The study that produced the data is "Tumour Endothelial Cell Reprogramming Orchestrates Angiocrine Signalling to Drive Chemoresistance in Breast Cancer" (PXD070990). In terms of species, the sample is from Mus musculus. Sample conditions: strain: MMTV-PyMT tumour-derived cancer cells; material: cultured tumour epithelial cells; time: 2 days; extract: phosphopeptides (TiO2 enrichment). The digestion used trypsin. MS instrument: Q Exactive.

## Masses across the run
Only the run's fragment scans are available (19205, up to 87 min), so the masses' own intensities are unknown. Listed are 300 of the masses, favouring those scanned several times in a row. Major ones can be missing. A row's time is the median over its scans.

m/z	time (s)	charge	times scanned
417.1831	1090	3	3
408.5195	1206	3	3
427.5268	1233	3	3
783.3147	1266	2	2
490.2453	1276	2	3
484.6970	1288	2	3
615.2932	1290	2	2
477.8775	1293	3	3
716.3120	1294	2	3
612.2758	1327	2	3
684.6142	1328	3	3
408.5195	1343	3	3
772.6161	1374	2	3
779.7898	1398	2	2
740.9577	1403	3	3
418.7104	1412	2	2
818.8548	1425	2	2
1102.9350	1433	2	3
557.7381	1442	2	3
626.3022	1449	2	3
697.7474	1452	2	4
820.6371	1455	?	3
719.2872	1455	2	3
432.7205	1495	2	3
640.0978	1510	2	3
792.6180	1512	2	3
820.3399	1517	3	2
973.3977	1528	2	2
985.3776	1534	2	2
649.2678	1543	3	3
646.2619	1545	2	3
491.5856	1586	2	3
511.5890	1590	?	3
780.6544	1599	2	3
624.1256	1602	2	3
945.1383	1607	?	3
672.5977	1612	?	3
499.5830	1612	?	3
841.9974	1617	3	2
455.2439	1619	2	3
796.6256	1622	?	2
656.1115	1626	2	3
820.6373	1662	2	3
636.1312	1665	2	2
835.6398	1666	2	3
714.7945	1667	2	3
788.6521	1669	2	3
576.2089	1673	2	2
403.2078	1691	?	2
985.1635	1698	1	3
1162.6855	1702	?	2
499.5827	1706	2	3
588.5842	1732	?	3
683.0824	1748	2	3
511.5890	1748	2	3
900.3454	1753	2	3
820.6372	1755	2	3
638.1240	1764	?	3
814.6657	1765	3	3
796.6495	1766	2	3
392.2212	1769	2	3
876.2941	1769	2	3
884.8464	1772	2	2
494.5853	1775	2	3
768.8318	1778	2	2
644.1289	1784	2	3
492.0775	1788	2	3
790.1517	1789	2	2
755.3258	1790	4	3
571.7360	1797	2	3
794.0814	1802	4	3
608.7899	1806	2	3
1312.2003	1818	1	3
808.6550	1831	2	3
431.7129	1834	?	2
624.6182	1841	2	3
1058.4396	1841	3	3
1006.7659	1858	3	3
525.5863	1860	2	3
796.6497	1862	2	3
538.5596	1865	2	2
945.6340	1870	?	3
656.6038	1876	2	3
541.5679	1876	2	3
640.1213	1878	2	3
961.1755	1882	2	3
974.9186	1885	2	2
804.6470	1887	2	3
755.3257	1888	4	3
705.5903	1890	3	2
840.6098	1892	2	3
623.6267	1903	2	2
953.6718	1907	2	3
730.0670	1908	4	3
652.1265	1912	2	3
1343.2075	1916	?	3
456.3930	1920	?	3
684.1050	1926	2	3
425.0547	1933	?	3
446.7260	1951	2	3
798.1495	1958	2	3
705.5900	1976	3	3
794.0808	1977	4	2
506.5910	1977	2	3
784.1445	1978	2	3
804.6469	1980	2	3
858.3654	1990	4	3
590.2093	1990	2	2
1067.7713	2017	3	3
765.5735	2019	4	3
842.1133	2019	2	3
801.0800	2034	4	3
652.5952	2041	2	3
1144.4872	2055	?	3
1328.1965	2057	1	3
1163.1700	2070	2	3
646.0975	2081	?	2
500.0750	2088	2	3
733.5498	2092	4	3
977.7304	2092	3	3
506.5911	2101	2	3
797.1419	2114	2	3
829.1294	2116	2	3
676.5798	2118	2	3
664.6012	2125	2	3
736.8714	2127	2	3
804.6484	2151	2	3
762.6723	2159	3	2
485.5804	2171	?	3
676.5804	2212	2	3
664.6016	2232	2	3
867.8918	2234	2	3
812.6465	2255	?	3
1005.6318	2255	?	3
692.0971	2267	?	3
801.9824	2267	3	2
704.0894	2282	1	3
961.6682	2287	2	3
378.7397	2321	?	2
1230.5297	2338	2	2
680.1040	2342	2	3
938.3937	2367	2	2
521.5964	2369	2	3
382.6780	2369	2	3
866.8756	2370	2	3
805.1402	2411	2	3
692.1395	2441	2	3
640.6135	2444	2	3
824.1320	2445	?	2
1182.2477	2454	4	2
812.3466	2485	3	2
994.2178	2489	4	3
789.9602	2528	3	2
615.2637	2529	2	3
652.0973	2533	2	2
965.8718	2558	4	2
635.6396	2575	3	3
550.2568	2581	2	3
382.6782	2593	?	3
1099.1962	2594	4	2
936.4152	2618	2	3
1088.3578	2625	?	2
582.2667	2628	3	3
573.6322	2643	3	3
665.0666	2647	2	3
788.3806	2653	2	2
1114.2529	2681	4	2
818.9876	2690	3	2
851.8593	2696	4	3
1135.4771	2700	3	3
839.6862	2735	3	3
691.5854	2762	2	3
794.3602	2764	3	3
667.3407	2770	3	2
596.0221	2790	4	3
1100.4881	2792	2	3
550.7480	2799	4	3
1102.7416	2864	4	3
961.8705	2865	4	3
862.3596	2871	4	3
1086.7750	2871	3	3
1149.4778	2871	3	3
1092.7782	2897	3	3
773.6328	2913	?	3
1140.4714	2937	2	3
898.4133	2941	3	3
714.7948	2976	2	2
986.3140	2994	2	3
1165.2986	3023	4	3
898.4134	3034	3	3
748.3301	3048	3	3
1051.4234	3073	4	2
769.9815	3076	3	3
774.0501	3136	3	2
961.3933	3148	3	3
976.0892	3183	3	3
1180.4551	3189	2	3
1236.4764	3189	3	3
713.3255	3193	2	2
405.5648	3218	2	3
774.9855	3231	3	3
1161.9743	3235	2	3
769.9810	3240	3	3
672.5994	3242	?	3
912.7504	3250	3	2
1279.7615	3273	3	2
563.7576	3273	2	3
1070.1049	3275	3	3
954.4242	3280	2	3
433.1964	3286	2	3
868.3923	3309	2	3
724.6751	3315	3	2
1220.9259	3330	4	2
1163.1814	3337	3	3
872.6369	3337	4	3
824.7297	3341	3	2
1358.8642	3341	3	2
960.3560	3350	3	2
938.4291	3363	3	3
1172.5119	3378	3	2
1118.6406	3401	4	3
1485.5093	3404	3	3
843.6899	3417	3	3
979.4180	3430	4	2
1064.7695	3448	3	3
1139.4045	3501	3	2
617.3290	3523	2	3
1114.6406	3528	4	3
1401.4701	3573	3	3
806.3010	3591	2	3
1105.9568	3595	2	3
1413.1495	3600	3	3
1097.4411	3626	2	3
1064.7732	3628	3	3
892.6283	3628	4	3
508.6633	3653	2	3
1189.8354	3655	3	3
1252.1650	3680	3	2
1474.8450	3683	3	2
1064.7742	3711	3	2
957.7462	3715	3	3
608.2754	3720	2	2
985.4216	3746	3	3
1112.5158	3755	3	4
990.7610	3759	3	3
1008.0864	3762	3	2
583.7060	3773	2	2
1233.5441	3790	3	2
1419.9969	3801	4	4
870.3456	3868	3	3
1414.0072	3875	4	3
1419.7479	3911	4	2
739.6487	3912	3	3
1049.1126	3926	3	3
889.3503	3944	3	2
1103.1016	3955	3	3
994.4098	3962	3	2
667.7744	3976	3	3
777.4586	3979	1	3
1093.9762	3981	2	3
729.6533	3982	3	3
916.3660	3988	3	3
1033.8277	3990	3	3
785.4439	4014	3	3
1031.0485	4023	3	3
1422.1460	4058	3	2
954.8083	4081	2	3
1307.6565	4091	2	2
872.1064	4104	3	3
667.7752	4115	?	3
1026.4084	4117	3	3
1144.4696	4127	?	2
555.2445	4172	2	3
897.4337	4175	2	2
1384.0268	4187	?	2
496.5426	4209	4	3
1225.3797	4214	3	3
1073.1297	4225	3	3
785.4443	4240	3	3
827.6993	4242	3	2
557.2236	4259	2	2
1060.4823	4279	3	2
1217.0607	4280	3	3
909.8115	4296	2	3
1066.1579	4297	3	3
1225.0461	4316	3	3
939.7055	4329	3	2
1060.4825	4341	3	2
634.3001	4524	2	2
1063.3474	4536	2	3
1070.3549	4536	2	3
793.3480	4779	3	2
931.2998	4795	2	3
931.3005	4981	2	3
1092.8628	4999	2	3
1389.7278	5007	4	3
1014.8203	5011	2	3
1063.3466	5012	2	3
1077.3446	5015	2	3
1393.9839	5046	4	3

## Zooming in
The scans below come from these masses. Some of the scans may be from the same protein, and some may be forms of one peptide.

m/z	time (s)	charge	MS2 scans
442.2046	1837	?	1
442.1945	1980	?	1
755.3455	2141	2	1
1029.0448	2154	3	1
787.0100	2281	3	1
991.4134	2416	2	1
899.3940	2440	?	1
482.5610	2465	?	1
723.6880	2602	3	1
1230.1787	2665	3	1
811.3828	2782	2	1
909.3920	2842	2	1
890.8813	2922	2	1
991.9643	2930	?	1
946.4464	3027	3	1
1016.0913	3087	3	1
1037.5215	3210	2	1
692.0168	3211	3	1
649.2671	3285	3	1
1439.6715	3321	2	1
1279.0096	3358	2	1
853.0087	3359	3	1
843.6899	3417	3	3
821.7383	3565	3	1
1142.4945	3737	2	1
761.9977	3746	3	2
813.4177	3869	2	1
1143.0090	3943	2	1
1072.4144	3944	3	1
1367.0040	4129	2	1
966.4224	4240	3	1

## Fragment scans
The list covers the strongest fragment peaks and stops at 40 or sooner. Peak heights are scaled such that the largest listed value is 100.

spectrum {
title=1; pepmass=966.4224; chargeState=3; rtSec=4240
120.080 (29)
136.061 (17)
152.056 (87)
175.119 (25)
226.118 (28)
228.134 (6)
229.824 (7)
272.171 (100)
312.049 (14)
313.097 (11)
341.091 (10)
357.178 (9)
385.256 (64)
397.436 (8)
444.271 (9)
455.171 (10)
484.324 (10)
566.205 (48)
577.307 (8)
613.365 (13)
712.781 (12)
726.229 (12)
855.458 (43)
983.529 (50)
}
Explained peaks: 175.119: y1, 272.171: y2, 385.256: y3, 484.324: y4, 613.365: y5, 983.529: y8, 455.171: b5-H3PO4, 226.118: int(PQ), 228.134: int(NL), 357.178: int(ENL), 120.080: imm(F)
Hits:
- C(+57.02)AS(+79.97)GPQC(+57.02)ENVENLEFVQNQEVLPR (90%)

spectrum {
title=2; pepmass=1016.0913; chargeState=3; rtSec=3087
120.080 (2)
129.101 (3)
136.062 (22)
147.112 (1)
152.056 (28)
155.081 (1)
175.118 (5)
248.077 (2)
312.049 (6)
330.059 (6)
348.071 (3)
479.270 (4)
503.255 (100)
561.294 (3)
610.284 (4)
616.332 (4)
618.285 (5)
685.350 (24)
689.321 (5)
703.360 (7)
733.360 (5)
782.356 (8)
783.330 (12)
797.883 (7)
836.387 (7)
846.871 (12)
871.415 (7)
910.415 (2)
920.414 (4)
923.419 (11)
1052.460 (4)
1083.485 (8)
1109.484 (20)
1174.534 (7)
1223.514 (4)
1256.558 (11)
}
Explained peaks: 175.118: y1, 503.255: y5, 618.285: y6, 689.321: y7, 836.387: y8, 923.419: y9, 1052.460: y10, 1109.484: y11, 1256.558: y12, 1083.485: y20++, 479.270: b5-H3PO4, 616.332: b6-H3PO4, 783.330: b7-H3PO4, 610.284: b11-H3PO4++, 782.356: b14-H3PO4++, 846.871: b15-H3PO4++, 920.414: b16-H3PO4++, 1223.514: b22-H3PO4++, 155.081: int(PG), 120.080: imm(F)
Hits:
- GS(+79.97)PVRHS(+79.97)PPELSQEEFGESFADPGSSR (95%)

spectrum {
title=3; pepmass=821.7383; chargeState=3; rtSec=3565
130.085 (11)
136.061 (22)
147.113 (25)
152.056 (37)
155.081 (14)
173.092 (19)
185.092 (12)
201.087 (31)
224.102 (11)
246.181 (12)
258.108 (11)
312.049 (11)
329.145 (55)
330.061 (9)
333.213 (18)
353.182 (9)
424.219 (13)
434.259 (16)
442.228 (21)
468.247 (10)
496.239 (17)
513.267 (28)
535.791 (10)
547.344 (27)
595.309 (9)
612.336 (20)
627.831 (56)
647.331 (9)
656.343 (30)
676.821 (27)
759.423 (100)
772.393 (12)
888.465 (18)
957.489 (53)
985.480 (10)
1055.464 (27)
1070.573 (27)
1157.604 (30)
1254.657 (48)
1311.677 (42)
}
Explained peaks: 147.113: y1, 246.181: y2, 333.213: y3, 434.259: y4, 547.344: y5, 759.423: y7, 888.465: y8, 1055.464: y9, 676.821: y12++, 201.087: b2, 329.145: b3, 442.228: b4, 513.267: b5, 612.336: b6, 130.085: y1-NH3, 957.489: y9-H3PO4, 1070.573: y10-H3PO4, 535.791: y10-H3PO4++, 1157.604: y11-H3PO4, 1254.657: y12-H3PO4, 627.831: y12-H3PO4++, 1311.677: y13-H3PO4, 656.343: y13-H3PO4++, 424.219: b4-H2O, 496.239: b5-NH3, 595.309: b6-NH3, 173.092: a2, 155.081: int(GP), 185.092: int(PS), 258.108: int(EQ)
Hits:
- AEQLAVNGASLGPSIS(+79.97)EPDLTSVK (99%)

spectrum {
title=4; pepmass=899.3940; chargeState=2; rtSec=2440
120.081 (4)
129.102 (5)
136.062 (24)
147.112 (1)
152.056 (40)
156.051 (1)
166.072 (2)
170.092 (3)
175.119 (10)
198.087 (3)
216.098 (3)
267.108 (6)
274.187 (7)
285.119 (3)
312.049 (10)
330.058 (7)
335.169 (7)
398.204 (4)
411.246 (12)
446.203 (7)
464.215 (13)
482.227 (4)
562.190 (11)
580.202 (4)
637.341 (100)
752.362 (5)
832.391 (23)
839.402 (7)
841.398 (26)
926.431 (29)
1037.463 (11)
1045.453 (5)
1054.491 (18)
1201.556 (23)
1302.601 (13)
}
Explained peaks: 175.119: y1, 274.187: y2, 411.246: y3, 637.341: y5, 752.362: y6, 839.402: y7, 926.431: y8, 1054.491: y9, 1201.556: y10, 1302.601: y11, 216.098: b2, 1037.463: y9-NH3, 198.087: b2-H2O, 285.119: b3-H3PO4, 398.204: b4-H3PO4, 580.202: b5-NH3, 267.108: int(EH), 464.215: int(TFQS), 120.081: imm(F)
Hits:
- QSS(+79.97)LTFQSSDPEHVR (85%)
- QS(+79.97)SLTFQSSDPEHVR (15%)
These differ only in where the modification sits.

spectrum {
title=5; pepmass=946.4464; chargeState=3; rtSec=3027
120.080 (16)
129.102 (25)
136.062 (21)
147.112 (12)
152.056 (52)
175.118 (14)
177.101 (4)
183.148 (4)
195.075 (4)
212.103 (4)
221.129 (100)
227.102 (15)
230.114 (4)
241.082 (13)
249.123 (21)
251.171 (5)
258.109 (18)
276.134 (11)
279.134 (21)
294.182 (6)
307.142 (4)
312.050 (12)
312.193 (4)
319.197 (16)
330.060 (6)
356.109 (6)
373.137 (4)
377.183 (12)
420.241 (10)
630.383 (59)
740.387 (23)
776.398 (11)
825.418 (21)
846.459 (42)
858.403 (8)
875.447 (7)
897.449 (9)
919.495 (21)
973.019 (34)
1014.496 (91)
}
Explained peaks: 147.112: y1, 319.197: y3, 420.241: y4, 630.383: y6, 846.459: y8, 249.123: b2, 377.183: b3, 129.102: y1-H2O, 825.418: y15-H3PO4++, 973.019: y18-H3PO4++, 221.129: a2, 227.102: int(EP), 230.114: int(QE-CO), 258.109: int(QE), 276.134: int(FQ), 294.182: int(PLT-H2O), 312.193: int(PLT), 373.137: int(QED), 120.080: imm(F)
Hits:
- TFQEDSSPVVHQS(+79.97)LQEVSEPLTATK (85%)

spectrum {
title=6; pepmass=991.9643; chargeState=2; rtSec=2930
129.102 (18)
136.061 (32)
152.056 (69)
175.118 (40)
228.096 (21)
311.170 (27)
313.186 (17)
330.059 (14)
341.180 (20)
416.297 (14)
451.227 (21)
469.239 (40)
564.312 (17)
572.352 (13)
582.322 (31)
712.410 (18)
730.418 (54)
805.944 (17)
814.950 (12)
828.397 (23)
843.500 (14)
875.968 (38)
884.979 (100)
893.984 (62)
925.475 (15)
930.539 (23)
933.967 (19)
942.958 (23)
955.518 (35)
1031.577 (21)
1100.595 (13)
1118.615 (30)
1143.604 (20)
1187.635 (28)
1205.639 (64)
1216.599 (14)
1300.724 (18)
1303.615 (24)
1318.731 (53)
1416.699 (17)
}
Explained peaks: 175.118: y1, 416.297: y3, 828.397: y7, 1216.599: y11, 1303.615: y12, 1416.699: y13, 572.352: y5-H3PO4, 730.418: y7-H3PO4, 843.500: y8-H3PO4, 930.539: y9-H3PO4, 1031.577: y10-H3PO4, 1118.615: y11-H3PO4, 1205.639: y12-H3PO4, 1318.731: y13-H3PO4, 228.096: b3-H3PO4, 341.180: b4-H3PO4, 469.239: b5-H3PO4, 582.322: b6-H3PO4, 942.958: p-H3PO4++
Hits:
- TGS(+79.97)LQLSSTSIGTSS(+79.97)LKR (65%)
- T(+79.97)GSLQLSSTSIGTSS(+79.97)LKR (15%)
- TGS(+79.97)LQLSSTSIGTS(+79.97)SLKR (10%)
These differ only in where the modification sits.

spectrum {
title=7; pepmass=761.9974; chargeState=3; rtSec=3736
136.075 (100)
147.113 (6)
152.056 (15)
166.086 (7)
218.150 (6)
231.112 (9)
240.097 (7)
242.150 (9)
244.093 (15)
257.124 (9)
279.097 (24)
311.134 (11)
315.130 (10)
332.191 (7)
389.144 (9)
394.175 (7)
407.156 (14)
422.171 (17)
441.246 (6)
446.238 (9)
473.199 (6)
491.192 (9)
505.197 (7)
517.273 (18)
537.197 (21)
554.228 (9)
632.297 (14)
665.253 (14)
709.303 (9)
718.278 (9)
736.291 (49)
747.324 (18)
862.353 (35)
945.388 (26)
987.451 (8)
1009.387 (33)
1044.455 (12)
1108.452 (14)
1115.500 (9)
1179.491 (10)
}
Explained peaks: 147.113: y1, 218.150: y2, 332.191: y3, 446.238: y4, 517.273: y5, 632.297: y6, 747.324: y7, 862.353: y8, 1009.387: y9, 505.197: y9++, 1108.452: y10, 1179.491: y11, 422.171: b3, 537.197: b4, 665.253: b5, 736.291: b6, 945.388: y9-CH4SO, 473.199: y9-CH4SO++, 1044.455: y10-CH4SO, 1115.500: y11-CH4SO, 709.303: y13-H2O++, 718.278: b6-H2O, 231.112: a2, 394.175: a3, 242.150: int(LQ), 244.093: int(DQ), 257.124: int(QQ), 279.097: int(YD), 315.130: int(DQA), 407.156: int(YDQ), 441.246: int(QALQ), 554.228: int(FYDQ), 136.075: imm(Y)
Hits:
- (-17.03)-QFYDQALQQAVM(+15.99)DDDANNAK (99%)

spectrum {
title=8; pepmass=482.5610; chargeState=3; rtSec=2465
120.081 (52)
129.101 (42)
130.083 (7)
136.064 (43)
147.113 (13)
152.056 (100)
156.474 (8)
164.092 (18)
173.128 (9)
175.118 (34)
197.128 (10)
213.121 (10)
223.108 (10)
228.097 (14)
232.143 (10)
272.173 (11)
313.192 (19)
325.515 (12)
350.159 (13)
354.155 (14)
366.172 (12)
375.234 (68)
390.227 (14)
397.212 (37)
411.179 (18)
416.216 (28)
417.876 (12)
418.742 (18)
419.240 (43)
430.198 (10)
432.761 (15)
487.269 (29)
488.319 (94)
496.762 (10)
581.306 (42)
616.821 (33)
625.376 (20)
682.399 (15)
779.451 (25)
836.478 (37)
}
Explained peaks: 175.118: y1, 375.234: y3, 488.319: y4, 625.376: y5, 313.192: y5++, 682.399: y6, 779.451: y7, 390.227: y7++, 836.478: y8, 418.742: y8++, 487.269: y9++, 228.097: b3-H3PO4, 120.081: imm(F)
Hits:
- TGS(+79.97)FHGPGHLSLR (60%)
- T(+79.97)GSFHGPGHLSLR (35%)
These differ only in where the modification sits.

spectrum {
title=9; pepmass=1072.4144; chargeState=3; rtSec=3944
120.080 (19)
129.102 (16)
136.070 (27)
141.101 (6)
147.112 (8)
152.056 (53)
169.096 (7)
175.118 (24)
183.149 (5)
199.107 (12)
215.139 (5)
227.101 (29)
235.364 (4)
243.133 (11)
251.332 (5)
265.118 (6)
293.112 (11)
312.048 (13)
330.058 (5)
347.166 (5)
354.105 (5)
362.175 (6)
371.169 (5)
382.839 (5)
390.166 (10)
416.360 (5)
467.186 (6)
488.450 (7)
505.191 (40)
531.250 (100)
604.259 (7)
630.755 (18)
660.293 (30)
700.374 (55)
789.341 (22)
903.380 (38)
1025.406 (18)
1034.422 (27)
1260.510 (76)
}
Explained peaks: 175.118: y1, 347.166: y3, 531.250: y5, 660.293: y6, 789.341: y7, 903.380: y8, 1034.422: y9, 1260.510: y11, 630.755: y11++, 293.112: b2, 1025.406: b8, 265.118: a2, 141.101: int(PA-CO), 169.096: int(PA), 199.107: int(EP-CO), 227.101: int(EP), 390.166: int(PEY), 505.191: int(PEYD), 604.259: int(PEYDV), 120.080: imm(F)
Hits:
- YEEPEYDVPAFGFDS(+79.97)EPEMNEEPSGDR (90%)

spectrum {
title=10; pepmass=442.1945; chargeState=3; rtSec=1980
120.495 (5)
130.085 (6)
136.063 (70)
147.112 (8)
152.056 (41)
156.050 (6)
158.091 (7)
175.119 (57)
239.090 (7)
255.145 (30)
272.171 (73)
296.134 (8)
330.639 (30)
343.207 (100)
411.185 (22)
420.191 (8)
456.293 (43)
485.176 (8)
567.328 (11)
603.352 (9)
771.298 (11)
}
Explained peaks: 175.119: y1, 272.171: y2, 343.207: y3, 456.293: y4, 296.134: b3, 158.091: y1-NH3, 255.145: y2-NH3, 567.328: y5-NH3, 771.298: b7-H3PO4
Hits:
- ASHYS(+79.97)DQLAPR (80%)
- AS(+79.97)HYSDQLAPR (10%)
- ASHY(+79.97)SDQLAPR (5%)
These differ only in where the modification sits.

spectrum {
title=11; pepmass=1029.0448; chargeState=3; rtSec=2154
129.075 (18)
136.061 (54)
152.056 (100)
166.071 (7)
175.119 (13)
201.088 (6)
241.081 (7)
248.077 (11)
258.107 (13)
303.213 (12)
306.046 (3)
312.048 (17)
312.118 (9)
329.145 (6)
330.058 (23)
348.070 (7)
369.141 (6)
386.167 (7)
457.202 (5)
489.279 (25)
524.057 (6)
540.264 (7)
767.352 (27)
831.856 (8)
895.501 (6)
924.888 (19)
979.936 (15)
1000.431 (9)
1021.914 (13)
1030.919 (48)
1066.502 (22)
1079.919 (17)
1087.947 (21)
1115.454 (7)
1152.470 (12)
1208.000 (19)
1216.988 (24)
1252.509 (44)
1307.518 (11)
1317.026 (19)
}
Explained peaks: 175.119: y1, 303.213: y2, 489.279: y4, 386.167: b4, 457.202: b5, 1079.919: y18-H3PO4++, 369.141: b4-NH3
Hits:
- GAQEAEENPDADREFDDES(+79.97)S(+79.97)EDGEKR (60%)

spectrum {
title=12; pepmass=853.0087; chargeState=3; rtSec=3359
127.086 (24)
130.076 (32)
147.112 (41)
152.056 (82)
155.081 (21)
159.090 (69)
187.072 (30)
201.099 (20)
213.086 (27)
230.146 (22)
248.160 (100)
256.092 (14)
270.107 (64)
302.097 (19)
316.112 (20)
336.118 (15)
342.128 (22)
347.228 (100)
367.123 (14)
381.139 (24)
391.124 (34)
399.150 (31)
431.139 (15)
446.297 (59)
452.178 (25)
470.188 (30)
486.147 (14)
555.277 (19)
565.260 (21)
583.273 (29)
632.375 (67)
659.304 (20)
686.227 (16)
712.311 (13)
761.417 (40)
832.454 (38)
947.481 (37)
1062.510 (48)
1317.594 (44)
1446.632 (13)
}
Explained peaks: 147.112: y1, 248.160: y2, 347.228: y3, 446.297: y4, 632.375: y5, 761.417: y6, 832.454: y7, 947.481: y8, 1062.510: y9, 155.081: b2, 270.107: b3, 399.150: b4, 470.188: b5, 583.273: b6, 712.311: b7, 230.146: y2-H2O, 1317.594: y12-H3PO4, 659.304: y12-H3PO4++, 1446.632: y13-H3PO4, 381.139: b4-H2O, 452.178: b5-H2O, 565.260: b6-H2O, 127.086: a2, 555.277: a6, 187.072: int(GE), 213.086: int(PD), 302.097: int(EDG), 316.112: int(DEA), 342.128: int(PDE), 431.139: int(EDGE), 159.090: imm(W)
Hits:
- GPDEAIEDGEEGS(+79.97)EDDAEWVVTK (99%)

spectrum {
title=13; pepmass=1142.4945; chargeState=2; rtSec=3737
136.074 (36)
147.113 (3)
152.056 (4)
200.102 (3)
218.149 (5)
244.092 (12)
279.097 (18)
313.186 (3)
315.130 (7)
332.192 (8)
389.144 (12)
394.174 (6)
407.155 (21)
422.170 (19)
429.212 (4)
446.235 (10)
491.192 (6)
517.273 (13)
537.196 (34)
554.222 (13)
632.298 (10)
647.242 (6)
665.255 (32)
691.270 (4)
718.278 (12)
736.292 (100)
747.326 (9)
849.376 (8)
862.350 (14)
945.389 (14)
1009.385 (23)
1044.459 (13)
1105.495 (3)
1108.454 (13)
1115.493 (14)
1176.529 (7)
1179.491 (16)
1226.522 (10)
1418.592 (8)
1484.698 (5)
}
The same neutral mass as scan 7, in a different charge state and at about the same time. The peaks in common include that scan's y4, y5, y6, y7, y8, y9, y10 and y11.
Explained peaks: 147.113: y1, 218.149: y2, 332.192: y3, 446.235: y4, 517.273: y5, 632.298: y6, 747.326: y7, 862.350: y8, 1009.385: y9, 1108.454: y10, 1179.491: y11, 422.170: b3, 537.196: b4, 665.255: b5, 736.292: b6, 849.376: b7, 1105.495: b9, 1176.529: b10, 429.212: y4-NH3, 945.389: y9-CH4SO, 1044.459: y10-CH4SO, 1115.493: y11-CH4SO, 1418.592: y13-NH3, 1484.698: y14-CH4SO, 647.242: b5-H2O, 718.278: b6-H2O, 394.174: a3, 200.102: int(QA), 244.092: int(DQ), 279.097: int(YD), 313.186: int(QAL), 315.130: int(DQA), 407.155: int(YDQ), 554.222: int(FYDQ), 136.074: imm(Y)
Hits:
- (-17.03)-QFYDQALQQAVM(+15.99)DDDANNAK (99%)

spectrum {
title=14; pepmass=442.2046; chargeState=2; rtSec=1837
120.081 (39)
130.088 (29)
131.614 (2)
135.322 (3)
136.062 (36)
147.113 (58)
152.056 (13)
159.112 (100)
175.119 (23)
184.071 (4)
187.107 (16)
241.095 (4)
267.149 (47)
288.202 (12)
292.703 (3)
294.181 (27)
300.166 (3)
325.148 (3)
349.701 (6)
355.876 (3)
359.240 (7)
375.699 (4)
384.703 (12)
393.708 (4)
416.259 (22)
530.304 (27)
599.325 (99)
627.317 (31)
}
Explained peaks: 175.119: y1, 288.202: y2, 359.240: y3, 416.259: y4, 530.304: y5, 187.107: b2, 599.325: y6-H3PO4, 300.166: y6-H3PO4++, 349.701: y7-H3PO4++, 159.112: a2
Hits:
- SVS(+79.97)NGALR (99%)

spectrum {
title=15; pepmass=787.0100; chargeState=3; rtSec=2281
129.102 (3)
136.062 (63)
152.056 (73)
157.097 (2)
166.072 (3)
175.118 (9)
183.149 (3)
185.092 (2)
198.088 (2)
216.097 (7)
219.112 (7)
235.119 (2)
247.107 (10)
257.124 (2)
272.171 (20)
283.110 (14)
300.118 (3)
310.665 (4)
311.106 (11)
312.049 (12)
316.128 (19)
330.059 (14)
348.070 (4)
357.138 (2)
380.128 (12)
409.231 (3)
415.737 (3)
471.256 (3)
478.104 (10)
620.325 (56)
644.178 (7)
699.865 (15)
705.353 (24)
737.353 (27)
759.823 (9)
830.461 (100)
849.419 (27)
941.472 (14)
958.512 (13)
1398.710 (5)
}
Explained peaks: 175.118: y1, 272.171: y2, 409.231: y3, 620.325: y5, 310.665: y5++, 830.461: y7, 415.737: y7++, 958.512: y8, 1398.710: y13, 699.865: y13++, 849.419: y16++, 941.472: y18++, 311.106: b2, 478.104: b3, 471.256: y8-NH3++, 247.107: b2-CH4SO, 380.128: b3-H3PO4, 644.178: b5-H2O, 283.110: a2, 157.097: int(PS-CO), 185.092: int(PS), 198.088: int(SQ-H2O), 216.097: int(SQ), 235.119: int(HP), 257.124: int(QQ), 300.118: int(PSD), 357.138: int(PSDG)
Hits:
- M(+15.99)YS(+79.97)PSPSDGPASQQPLPNHPR (95%)

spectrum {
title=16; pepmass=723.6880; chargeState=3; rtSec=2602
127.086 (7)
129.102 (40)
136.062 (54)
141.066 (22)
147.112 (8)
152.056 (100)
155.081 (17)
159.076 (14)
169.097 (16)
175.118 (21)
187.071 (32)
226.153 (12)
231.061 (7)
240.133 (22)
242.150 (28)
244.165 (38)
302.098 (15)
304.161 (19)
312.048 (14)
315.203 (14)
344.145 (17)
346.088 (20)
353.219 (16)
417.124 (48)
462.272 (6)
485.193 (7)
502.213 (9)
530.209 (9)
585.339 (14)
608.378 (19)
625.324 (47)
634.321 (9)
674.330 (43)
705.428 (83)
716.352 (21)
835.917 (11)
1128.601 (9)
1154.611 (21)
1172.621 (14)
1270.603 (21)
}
Explained peaks: 147.112: y1, 244.165: y2, 315.203: y3, 608.378: y6, 705.428: y7, 353.219: y7++, 1270.603: y12, 187.071: b2, 302.098: b3, 417.124: b4, 530.209: b5, 129.102: y1-H2O, 226.153: y2-H2O, 1172.621: y12-H3PO4, 159.076: a2, 502.213: a5, 344.145: int(DDI), 346.088: int(DDD), 462.272: int(PPPVA)
Hits:
- ADDDIIQKPAETS(+79.97)PPPVAPK (75%)
- ADDDIIQKPAET(+79.97)SPPPVAPK (20%)
These differ only in where the modification sits.

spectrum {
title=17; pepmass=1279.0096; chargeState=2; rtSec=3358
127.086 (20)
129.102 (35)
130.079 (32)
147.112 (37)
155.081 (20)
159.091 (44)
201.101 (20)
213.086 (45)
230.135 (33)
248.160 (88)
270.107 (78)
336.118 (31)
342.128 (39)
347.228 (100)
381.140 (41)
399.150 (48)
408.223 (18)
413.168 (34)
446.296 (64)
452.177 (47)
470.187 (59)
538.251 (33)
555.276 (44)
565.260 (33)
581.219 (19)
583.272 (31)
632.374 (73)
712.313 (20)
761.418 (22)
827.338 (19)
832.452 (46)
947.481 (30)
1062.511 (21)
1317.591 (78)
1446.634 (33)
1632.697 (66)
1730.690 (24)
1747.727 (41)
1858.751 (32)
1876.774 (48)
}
Same neutral mass as scan 12, in a different charge state and at about the same time. Recurring here: that scan's y2, y3, y4, y5, y6, y7, y8 and y9.
Explained peaks: 147.112: y1, 248.160: y2, 347.228: y3, 446.296: y4, 632.374: y5, 761.418: y6, 832.452: y7, 947.481: y8, 1062.511: y9, 155.081: b2, 270.107: b3, 399.150: b4, 470.187: b5, 583.272: b6, 712.313: b7, 827.338: b8, 129.102: y1-H2O, 1317.591: y12-H3PO4, 1446.634: y13-H3PO4, 1632.697: y15-H3PO4, 1747.727: y16-H3PO4, 1876.774: y17-H3PO4, 381.140: b4-H2O, 452.177: b5-H2O, 565.260: b6-H2O, 127.086: a2, 555.276: a6, 213.086: int(PD), 342.128: int(PDE), 413.168: int(PDEA), 159.091: imm(W)
Hits:
- GPDEAIEDGEEGS(+79.97)EDDAEWVVTK (99%)

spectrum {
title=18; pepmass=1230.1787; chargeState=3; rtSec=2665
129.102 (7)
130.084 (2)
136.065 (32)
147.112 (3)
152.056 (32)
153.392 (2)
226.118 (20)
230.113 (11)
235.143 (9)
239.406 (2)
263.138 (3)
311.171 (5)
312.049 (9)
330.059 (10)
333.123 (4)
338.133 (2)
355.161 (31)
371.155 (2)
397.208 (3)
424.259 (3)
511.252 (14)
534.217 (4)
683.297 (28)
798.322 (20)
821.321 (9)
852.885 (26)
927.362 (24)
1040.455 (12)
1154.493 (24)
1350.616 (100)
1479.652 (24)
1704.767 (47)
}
Explained peaks: 147.112: y1, 397.208: y3, 511.252: y4, 683.297: y6, 798.322: y7, 927.362: y8, 1040.455: y9, 1154.493: y10, 1350.616: y12, 1479.652: y13, 1704.767: y15, 852.885: y15++, 263.138: b2, 129.102: y1-H2O, 130.084: y1-NH3, 534.217: b5-H3PO4, 821.321: b8-H3PO4, 235.143: a2, 226.118: int(PQ), 311.171: int(PVN), 333.123: int(M(+15.99)QG), 355.161: int(PQE)
Hits:
- YVS(+79.97)SDGTEKEEVTM(+15.99)QGM(+15.99)PQEPVNIEDGDNYSK (35%)
- YVSS(+79.97)DGTEKEEVTM(+15.99)QGM(+15.99)PQEPVNIEDGDNYSK (35%)
- YVSSDGT(+79.97)EKEEVTM(+15.99)QGM(+15.99)PQEPVNIEDGDNYSK (10%)
- YVSSDGTEKEEVT(+79.97)M(+15.99)QGM(+15.99)PQEPVNIEDGDNYSK (5%)
These differ only in where the modification sits.

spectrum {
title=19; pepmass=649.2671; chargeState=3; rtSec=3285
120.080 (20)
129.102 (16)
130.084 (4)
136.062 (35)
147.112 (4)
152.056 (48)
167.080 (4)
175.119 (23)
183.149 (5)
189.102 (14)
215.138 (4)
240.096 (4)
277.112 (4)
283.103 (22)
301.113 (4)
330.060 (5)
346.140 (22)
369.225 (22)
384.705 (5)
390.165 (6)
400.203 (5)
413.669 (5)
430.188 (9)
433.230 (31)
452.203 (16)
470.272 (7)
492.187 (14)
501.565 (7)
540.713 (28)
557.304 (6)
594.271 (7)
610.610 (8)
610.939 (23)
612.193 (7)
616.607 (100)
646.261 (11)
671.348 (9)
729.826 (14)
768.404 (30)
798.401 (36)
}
Explained peaks: nothing assigned
Hits: not identified

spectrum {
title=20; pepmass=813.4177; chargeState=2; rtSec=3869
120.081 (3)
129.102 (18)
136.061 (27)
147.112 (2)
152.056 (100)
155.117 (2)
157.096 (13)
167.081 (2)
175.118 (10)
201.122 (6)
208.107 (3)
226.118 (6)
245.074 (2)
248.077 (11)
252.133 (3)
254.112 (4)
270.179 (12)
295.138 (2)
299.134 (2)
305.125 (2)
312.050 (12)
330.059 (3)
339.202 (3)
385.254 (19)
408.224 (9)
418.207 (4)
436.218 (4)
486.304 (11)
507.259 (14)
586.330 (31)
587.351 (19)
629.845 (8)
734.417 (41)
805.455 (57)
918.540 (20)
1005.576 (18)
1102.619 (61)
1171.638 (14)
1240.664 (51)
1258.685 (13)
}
Explained peaks: 175.118: y1, 385.254: y3, 486.304: y4, 587.351: y5, 734.417: y6, 805.455: y7, 918.540: y8, 1005.576: y9, 1102.619: y10, 157.096: b2, 270.179: b3, 1171.638: y11-H3PO4, 586.330: y11-H3PO4++, 1258.685: y12-H3PO4, 629.845: y12-H3PO4++, 339.202: b4-H2O, 1240.664: b13-H3PO4, 129.102: a2, 201.122: int(LS), 120.081: imm(F)
Hits:
- GVLSS(+79.97)PSLAFTTPIR (98%)

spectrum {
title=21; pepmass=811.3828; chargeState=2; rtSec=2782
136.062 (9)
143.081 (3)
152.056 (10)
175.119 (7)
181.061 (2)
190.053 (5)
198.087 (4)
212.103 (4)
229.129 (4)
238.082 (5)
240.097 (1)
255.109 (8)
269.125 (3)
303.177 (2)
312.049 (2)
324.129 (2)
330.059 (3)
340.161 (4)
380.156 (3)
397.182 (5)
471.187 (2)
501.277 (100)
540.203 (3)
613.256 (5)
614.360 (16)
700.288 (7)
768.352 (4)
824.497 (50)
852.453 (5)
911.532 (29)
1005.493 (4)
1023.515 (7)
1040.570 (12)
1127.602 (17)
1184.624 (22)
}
Explained peaks: 175.119: y1, 303.177: y2, 501.277: y4, 614.360: y5, 824.497: y7, 911.532: y8, 1040.570: y9, 1127.602: y10, 1184.624: y11, 143.081: b2, 212.103: b3-H3PO4, 340.161: b4-H3PO4, 397.182: b5-H3PO4, 613.256: b7-H3PO4, 700.288: b8-H3PO4, 1023.515: b11-H3PO4
Hits:
- AAS(+79.97)QGSESPLLPTQR (99%)

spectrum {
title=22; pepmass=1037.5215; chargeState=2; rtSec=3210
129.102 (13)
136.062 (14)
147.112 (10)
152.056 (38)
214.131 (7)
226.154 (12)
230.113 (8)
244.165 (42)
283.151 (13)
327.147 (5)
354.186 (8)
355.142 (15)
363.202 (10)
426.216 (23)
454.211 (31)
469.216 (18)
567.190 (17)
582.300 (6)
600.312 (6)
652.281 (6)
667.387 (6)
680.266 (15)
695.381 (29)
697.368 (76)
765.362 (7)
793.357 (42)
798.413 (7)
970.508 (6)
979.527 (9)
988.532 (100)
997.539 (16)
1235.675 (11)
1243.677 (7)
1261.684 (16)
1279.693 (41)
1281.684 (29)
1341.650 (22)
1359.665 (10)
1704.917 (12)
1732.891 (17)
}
Explained peaks: 147.112: y1, 244.165: y2, 600.312: y5, 697.368: y6, 798.413: y7, 970.508: y9, 1281.684: y12, 214.131: b2, 567.190: b5, 793.357: b7, 129.102: y1-H2O, 226.154: y2-H2O, 283.151: b3-H3PO4, 354.186: b4-H3PO4, 469.216: b5-H3PO4, 582.300: b6-H3PO4, 695.381: b7-H3PO4, 1279.693: b13-H3PO4, 1359.665: b13-H2O, 1732.891: b17-H3PO4, 765.362: a7, 988.532: p-H3PO4++, 355.142: int(PPC(+57.02)), 454.211: int(PPC(+57.02)V)
Hits:
- RGS(+79.97)ADIIPLTATTPPC(+57.02)VPK (99%)

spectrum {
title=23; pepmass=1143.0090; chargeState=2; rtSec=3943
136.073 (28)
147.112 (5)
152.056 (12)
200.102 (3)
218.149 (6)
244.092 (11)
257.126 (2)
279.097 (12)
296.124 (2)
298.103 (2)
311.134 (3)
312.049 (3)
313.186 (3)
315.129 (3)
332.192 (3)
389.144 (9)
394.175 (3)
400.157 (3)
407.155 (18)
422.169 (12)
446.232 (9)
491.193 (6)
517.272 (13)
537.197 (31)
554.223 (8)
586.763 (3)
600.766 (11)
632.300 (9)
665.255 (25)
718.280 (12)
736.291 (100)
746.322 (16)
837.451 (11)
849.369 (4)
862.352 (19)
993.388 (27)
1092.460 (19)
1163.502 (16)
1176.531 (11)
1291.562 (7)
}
Against scan 13, the neutral mass is about 1.03 Da heavier. Recurring here: that scan's y1, y2, y3, y4, y5, y6 and y8.
Explained peaks: 147.112: y1, 218.149: y2, 332.192: y3, 446.232: y4, 517.272: y5, 632.300: y6, 862.352: y8, 993.388: y9, 1092.460: y10, 1163.502: y11, 1291.562: y12, 554.223: b4, 422.169: b3-NH3, 537.197: b4-NH3, 665.255: b5-NH3, 736.291: b6-NH3, 849.369: b7-NH3, 1176.531: b10-NH3, 200.102: int(QA), 244.092: int(DQ), 257.126: int(QQ), 279.097: int(YD), 313.186: int(QAL), 315.129: int(DQA), 407.155: int(YDQ), 136.073: imm(Y)
Hits:
- QFYDQALQQAVMDDDANNAK (99%)

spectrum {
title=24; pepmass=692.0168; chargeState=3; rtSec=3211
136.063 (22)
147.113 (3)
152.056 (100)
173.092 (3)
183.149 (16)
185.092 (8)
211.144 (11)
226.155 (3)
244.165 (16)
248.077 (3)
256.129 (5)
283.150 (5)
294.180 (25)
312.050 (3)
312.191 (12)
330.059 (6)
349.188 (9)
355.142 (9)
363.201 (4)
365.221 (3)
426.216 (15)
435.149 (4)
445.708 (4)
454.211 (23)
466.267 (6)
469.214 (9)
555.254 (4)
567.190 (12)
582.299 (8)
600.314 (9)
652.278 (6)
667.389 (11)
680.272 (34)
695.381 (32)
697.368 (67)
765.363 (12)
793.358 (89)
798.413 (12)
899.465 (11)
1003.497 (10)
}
Same neutral mass as scan 22, in a different charge state and at about the same time. The peaks in common include that scan's b5, b7, y1, y2, y5, y6 and y7.
Explained peaks: 147.113: y1, 244.165: y2, 600.314: y5, 697.368: y6, 349.188: y6++, 798.413: y7, 899.465: y8, 567.190: b5, 680.272: b6, 793.358: b7, 445.708: b8++, 1003.497: b9, 226.155: y2-H2O, 283.150: b3-H3PO4, 469.214: b5-H3PO4, 582.299: b6-H3PO4, 695.381: b7-H3PO4, 652.278: a6, 765.363: a7, 173.092: int(TA), 183.149: int(IP-CO), 211.144: int(IP), 294.180: int(PLT-H2O), 312.191: int(PLT), 355.142: int(PPC(+57.02)), 454.211: int(PPC(+57.02)V)
Hits:
- RGS(+79.97)ADIIPLTATTPPC(+57.02)VPK (99%)

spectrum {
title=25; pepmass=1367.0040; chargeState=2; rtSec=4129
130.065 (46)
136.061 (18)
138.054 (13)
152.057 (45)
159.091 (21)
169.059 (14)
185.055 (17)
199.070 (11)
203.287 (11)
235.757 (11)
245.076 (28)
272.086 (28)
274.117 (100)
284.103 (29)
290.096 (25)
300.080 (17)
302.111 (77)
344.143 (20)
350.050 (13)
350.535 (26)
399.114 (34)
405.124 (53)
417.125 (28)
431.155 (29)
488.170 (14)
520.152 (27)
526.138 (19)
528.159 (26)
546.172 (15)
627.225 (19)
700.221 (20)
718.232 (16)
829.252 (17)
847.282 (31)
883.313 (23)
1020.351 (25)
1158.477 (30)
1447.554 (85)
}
Explained peaks: 302.111: b2, 431.155: b3, 488.170: b4, 718.232: b6, 847.282: b7, 290.096: y3-H3PO4, 405.124: y4-H3PO4, 520.152: y5-H3PO4, 883.313: y8-H3PO4, 1020.351: y9-H3PO4, 1447.554: y13-H3PO4, 284.103: b2-H2O, 700.221: b6-H2O, 829.252: b7-H2O, 274.117: a2, 245.076: int(DE), 344.143: int(DEV), 417.125: int(EGDD), 159.091: imm(W)
Hits:
- DWEGDDEVELAQVEHYAEDDS(+79.97)DS (75%)
- DWEGDDEVELAQVEHYAEDDSDS(+79.97) (20%)
These differ only in where the modification sits.

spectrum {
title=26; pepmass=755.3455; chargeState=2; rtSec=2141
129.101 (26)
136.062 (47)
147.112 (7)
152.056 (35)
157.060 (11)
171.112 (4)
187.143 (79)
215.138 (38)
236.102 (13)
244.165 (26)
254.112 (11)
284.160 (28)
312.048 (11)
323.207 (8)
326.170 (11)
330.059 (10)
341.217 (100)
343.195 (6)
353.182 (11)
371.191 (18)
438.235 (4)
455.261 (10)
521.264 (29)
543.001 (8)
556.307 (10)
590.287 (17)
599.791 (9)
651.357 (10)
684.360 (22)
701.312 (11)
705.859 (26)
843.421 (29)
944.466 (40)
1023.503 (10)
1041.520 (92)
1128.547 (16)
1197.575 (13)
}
Explained peaks: 147.112: y1, 244.165: y2, 341.217: y3, 455.261: y4, 556.307: y5, 843.421: y8, 944.466: y9, 1041.520: y10, 521.264: y10++, 1128.547: y11, 215.138: b2, 129.101: y1-H2O, 323.207: y3-H2O, 438.235: y4-NH3, 1023.503: y10-H2O, 1197.575: y12-H3PO4, 284.160: b3-H3PO4, 371.191: b4-H3PO4, 187.143: a2
Hits:
- TLS(+79.97)SPTGTETNPPK (90%)
- TLSS(+79.97)PTGTETNPPK (5%)
These differ only in where the modification sits.

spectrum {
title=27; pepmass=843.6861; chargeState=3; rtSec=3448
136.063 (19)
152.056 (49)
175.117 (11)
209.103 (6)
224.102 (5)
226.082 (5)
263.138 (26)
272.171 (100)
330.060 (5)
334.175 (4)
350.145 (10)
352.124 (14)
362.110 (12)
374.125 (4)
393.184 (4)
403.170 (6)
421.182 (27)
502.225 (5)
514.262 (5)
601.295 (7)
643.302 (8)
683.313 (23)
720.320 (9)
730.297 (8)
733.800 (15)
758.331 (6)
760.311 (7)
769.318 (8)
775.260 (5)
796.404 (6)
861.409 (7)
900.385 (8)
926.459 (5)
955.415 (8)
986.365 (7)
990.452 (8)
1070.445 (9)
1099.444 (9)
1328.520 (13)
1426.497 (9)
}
Explained peaks: 175.117: y1, 272.171: y2, 502.225: y4, 601.295: y5, 861.409: y7, 990.452: y8, 514.262: b4, 643.302: b5, 758.331: b6, 1426.497: b11, 926.459: y8-CH4SO, 955.415: b8-H3PO4, 1070.445: b9-H3PO4, 1328.520: b11-H3PO4
Hits:
- DRLEEDS(+79.97)QDEEIEM(+15.99)LVDDPR (99%)

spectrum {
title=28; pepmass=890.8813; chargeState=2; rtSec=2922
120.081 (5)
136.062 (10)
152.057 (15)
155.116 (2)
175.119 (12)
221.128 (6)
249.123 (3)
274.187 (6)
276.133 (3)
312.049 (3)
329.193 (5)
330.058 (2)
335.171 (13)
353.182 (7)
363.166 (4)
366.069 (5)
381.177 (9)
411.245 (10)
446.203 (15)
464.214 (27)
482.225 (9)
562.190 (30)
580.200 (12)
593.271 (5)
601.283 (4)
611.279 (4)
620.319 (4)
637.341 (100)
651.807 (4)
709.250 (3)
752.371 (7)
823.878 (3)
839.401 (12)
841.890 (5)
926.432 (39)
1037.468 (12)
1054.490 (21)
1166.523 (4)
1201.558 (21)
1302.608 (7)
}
Compared with scan 4, the neutral mass is about 17.03 Da lighter. Recurring here: scan 4's y3, y5, y6, y7, y8, y9, y10 and y11.
Explained peaks: 175.119: y1, 274.187: y2, 411.245: y3, 637.341: y5, 752.371: y6, 839.401: y7, 926.432: y8, 1054.490: y9, 1201.558: y10, 601.283: y10++, 1302.608: y11, 651.807: y11++, 366.069: b3, 580.200: b5, 620.319: y5-NH3, 1037.468: y9-NH3, 381.177: b4-H3PO4, 482.225: b5-H3PO4, 562.190: b5-H2O, 841.890: p-H3PO4++, 221.128: int(TF-CO), 249.123: int(TF), 276.133: int(FQ), 363.166: int(FQS), 464.214: int(TFQS), 120.081: imm(F)
Hits:
- (-17.03)-QSS(+79.97)LTFQSSDPEHVR (55%)
- (-17.03)-QS(+79.97)SLTFQSSDPEHVR (40%)
These differ only in where the modification sits.

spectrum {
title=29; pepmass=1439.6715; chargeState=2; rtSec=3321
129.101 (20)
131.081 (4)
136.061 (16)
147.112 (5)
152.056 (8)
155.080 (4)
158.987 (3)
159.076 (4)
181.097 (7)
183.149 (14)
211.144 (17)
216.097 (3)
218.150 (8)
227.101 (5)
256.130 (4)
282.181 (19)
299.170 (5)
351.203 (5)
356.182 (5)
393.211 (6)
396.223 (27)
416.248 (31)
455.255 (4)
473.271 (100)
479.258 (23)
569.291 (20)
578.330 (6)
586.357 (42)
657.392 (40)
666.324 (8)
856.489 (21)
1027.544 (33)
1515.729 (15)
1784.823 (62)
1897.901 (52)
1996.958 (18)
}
Explained peaks: 147.112: y1, 218.150: y2, 416.248: y4, 473.271: y5, 586.357: y6, 657.392: y7, 856.489: y9, 1027.544: y11, 1515.729: y15, 159.076: b2, 569.291: b6, 129.101: y1-H2O, 455.255: y5-H2O, 1784.823: y18-H3PO4, 1897.901: y19-H3PO4, 1996.958: y20-H3PO4, 131.081: a2, 155.080: int(GP), 183.149: int(PL-CO), 211.144: int(PL), 216.097: int(NT), 227.101: int(EP), 256.130: int(GPT), 282.181: int(PLA), 299.170: int(LAN), 396.223: int(PLAN)
Hits:
- SAEPLANTVLAS(+79.97)ETEEEGNAQALGPTAK (95%)

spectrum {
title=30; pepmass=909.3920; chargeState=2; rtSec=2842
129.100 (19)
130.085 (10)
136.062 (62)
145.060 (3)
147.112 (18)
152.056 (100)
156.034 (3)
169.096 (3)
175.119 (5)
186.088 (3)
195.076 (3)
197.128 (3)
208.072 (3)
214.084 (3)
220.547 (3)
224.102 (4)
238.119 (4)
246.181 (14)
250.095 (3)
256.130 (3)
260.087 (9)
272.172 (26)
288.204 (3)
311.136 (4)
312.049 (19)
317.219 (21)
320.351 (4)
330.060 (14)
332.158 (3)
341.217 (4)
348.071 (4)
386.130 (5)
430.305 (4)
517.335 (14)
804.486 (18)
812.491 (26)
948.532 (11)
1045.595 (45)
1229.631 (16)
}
Explained peaks: 147.112: y1, 246.181: y2, 317.219: y3, 430.305: y4, 517.335: y5, 804.486: y8, 948.532: y10, 1045.595: y11, 145.060: b2, 130.085: y1-NH3, 1229.631: y13-H3PO4, 214.084: b3-H2O, 386.130: b5-H2O, 260.087: int(SGD)
Hits:
- GSSGDSDS(+79.97)PGSSSLSLAVK (70%)
- GSS(+79.97)GDSDSPGSSSLSLAVK (15%)
- GSSGDS(+79.97)DSPGSSSLSLAVK (10%)
These differ only in where the modification sits.

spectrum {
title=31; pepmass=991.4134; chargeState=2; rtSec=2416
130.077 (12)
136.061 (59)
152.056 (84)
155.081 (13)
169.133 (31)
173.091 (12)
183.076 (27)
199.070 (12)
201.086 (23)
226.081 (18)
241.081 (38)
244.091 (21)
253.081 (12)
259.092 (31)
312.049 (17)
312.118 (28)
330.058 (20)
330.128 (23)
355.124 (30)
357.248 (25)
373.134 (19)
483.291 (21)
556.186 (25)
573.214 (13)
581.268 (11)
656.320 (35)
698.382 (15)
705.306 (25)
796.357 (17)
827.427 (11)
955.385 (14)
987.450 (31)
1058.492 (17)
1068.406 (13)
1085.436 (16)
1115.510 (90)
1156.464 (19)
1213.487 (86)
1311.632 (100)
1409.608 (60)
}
Explained peaks: 357.248: y3, 581.268: y5, 796.357: y7, 1085.436: y9, 1156.464: y10, 1213.487: y11, 1409.608: y13, 705.306: y13++, 201.086: b2, 330.128: b3, 573.214: b5, 483.291: y5-H3PO4, 698.382: y7-H3PO4, 827.427: y8-H3PO4, 987.450: y9-H3PO4, 1068.406: y9-NH3, 1058.492: y10-H3PO4, 1115.510: y11-H3PO4, 1311.632: y13-H3PO4, 656.320: y13-H3PO4++, 183.076: b2-H2O, 312.118: b3-H2O, 556.186: b5-NH3, 173.091: a2, 226.081: int(EN-H2O), 241.081: int(EE-H2O), 244.091: int(EN), 259.092: int(EE), 355.124: int(EEN-H2O), 373.134: int(EEN)
Hits:
- EAEENPVGAC(+57.02)ESQGS(+79.97)PLK (99%)

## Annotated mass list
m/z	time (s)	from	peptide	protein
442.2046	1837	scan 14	SVS(+79.97)NGALR	Ptpn14
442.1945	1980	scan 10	ASHYS(+79.97)DQLAPR (site uncertain)	Sec16a
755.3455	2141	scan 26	TLS(+79.97)SPTGTETNPPK (site uncertain)	Cobll1
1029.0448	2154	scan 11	GAQEAEENPDADREFDDES(+79.97)S(+79.97)EDGEKR (uncertain)	Nsrp1, if the peptide is right
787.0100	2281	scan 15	M(+15.99)YS(+79.97)PSPSDGPASQQPLPNHPR	Sec16a
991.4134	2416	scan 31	EAEENPVGAC(+57.02)ESQGS(+79.97)PLK	Sh3pxd2a
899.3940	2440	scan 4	QSS(+79.97)LTFQSSDPEHVR (site uncertain)	Cobll1
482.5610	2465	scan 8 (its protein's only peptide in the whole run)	TGS(+79.97)FHGPGHLSLR (site uncertain)	Dlc1 (rests on one peptide)
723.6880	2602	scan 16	ADDDIIQKPAETS(+79.97)PPPVAPK (site uncertain)	Cobll1
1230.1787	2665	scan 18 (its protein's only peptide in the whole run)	YVS(+79.97)SDGTEKEEVTM(+15.99)QGM(+15.99)PQEPVNIEDGDNYSK (site uncertain)	Ank2 (rests on one peptide)
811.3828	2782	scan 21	AAS(+79.97)QGSESPLLPTQR	Sh3pxd2a
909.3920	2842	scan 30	GSSGDSDS(+79.97)PGSSSLSLAVK (site uncertain)	Sh3pxd2a
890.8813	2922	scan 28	(-17.03)-QSS(+79.97)LTFQSSDPEHVR (site uncertain)	Cobll1
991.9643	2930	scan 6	TGS(+79.97)LQLSSTSIGTSS(+79.97)LKR (site uncertain)	Cobll1
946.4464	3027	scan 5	TFQEDSSPVVHQS(+79.97)LQEVSEPLTATK	Ptpn14
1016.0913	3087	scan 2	GS(+79.97)PVRHS(+79.97)PPELSQEEFGESFADPGSSR	Sec16a
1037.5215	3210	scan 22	RGS(+79.97)ADIIPLTATTPPC(+57.02)VPK	Sh3pxd2a
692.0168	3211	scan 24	RGS(+79.97)ADIIPLTATTPPC(+57.02)VPK	Sh3pxd2a
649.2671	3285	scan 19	unassigned	-
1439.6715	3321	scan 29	SAEPLANTVLAS(+79.97)ETEEEGNAQALGPTAK	Tcof1
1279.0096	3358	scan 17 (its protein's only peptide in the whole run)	GPDEAIEDGEEGS(+79.97)EDDAEWVVTK	Ehd2 (rests on one peptide)
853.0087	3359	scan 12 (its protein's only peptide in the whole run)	GPDEAIEDGEEGS(+79.97)EDDAEWVVTK	Ehd2 (rests on one peptide)
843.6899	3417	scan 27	DRLEEDS(+79.97)QDEEIEM(+15.99)LVDDPR	Frmd6
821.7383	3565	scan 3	AEQLAVNGASLGPSIS(+79.97)EPDLTSVK	Ptpn14
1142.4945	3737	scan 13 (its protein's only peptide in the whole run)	(-17.03)-QFYDQALQQAVM(+15.99)DDDANNAK	Cd81 (rests on one peptide)
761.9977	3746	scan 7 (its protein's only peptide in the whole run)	(-17.03)-QFYDQALQQAVM(+15.99)DDDANNAK	Cd81 (rests on one peptide)
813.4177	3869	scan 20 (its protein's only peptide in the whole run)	GVLSS(+79.97)PSLAFTTPIR	Nup35 (rests on one peptide)
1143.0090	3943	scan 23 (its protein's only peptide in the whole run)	QFYDQALQQAVMDDDANNAK	Cd81 (rests on one peptide)
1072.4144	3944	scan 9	YEEPEYDVPAFGFDS(+79.97)EPEMNEEPSGDR	Sh3pxd2a
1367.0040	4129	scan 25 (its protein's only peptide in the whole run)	DWEGDDEVELAQVEHYAEDDS(+79.97)DS (site uncertain)	Ptges3l (rests on one peptide)
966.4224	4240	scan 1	C(+57.02)AS(+79.97)GPQC(+57.02)ENVENLEFVQNQEVLPR	Sec16a

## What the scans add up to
- Scans 1, 2, 10 and 15: 4 peptides of Protein transport protein Sec16A (Sec16a, E9QAT4). These scans cover residues 465-488, 1026-1046, 1241-1251 and 2052-2078 of its 2357 residues.
- Scans 3, 5 and 14: 3 peptides of Tyrosine-protein phosphatase non-receptor type 14 (Ptpn14, Q62130). These scans cover residues 608-632, 760-767 and 796-819 of its 1189 residues.
- Scans 4, 6, 16, 26 and 28: 4 peptides of Cordon-bleu protein-like 1 (Cobll1, Q3UMF0). These scans cover residues 382-399, 894-907, 1016-1035 and 1213-1227 of its 1273 residues.
- Scans 9, 21, 22, 24, 30 and 31: 5 peptides of SH3 and PX domain-containing protein 2A (Sh3pxd2a, O89032). These scans cover residues 532-549, 552-578, 636-654, 810-828 and 1027-1041 of its 1124 residues.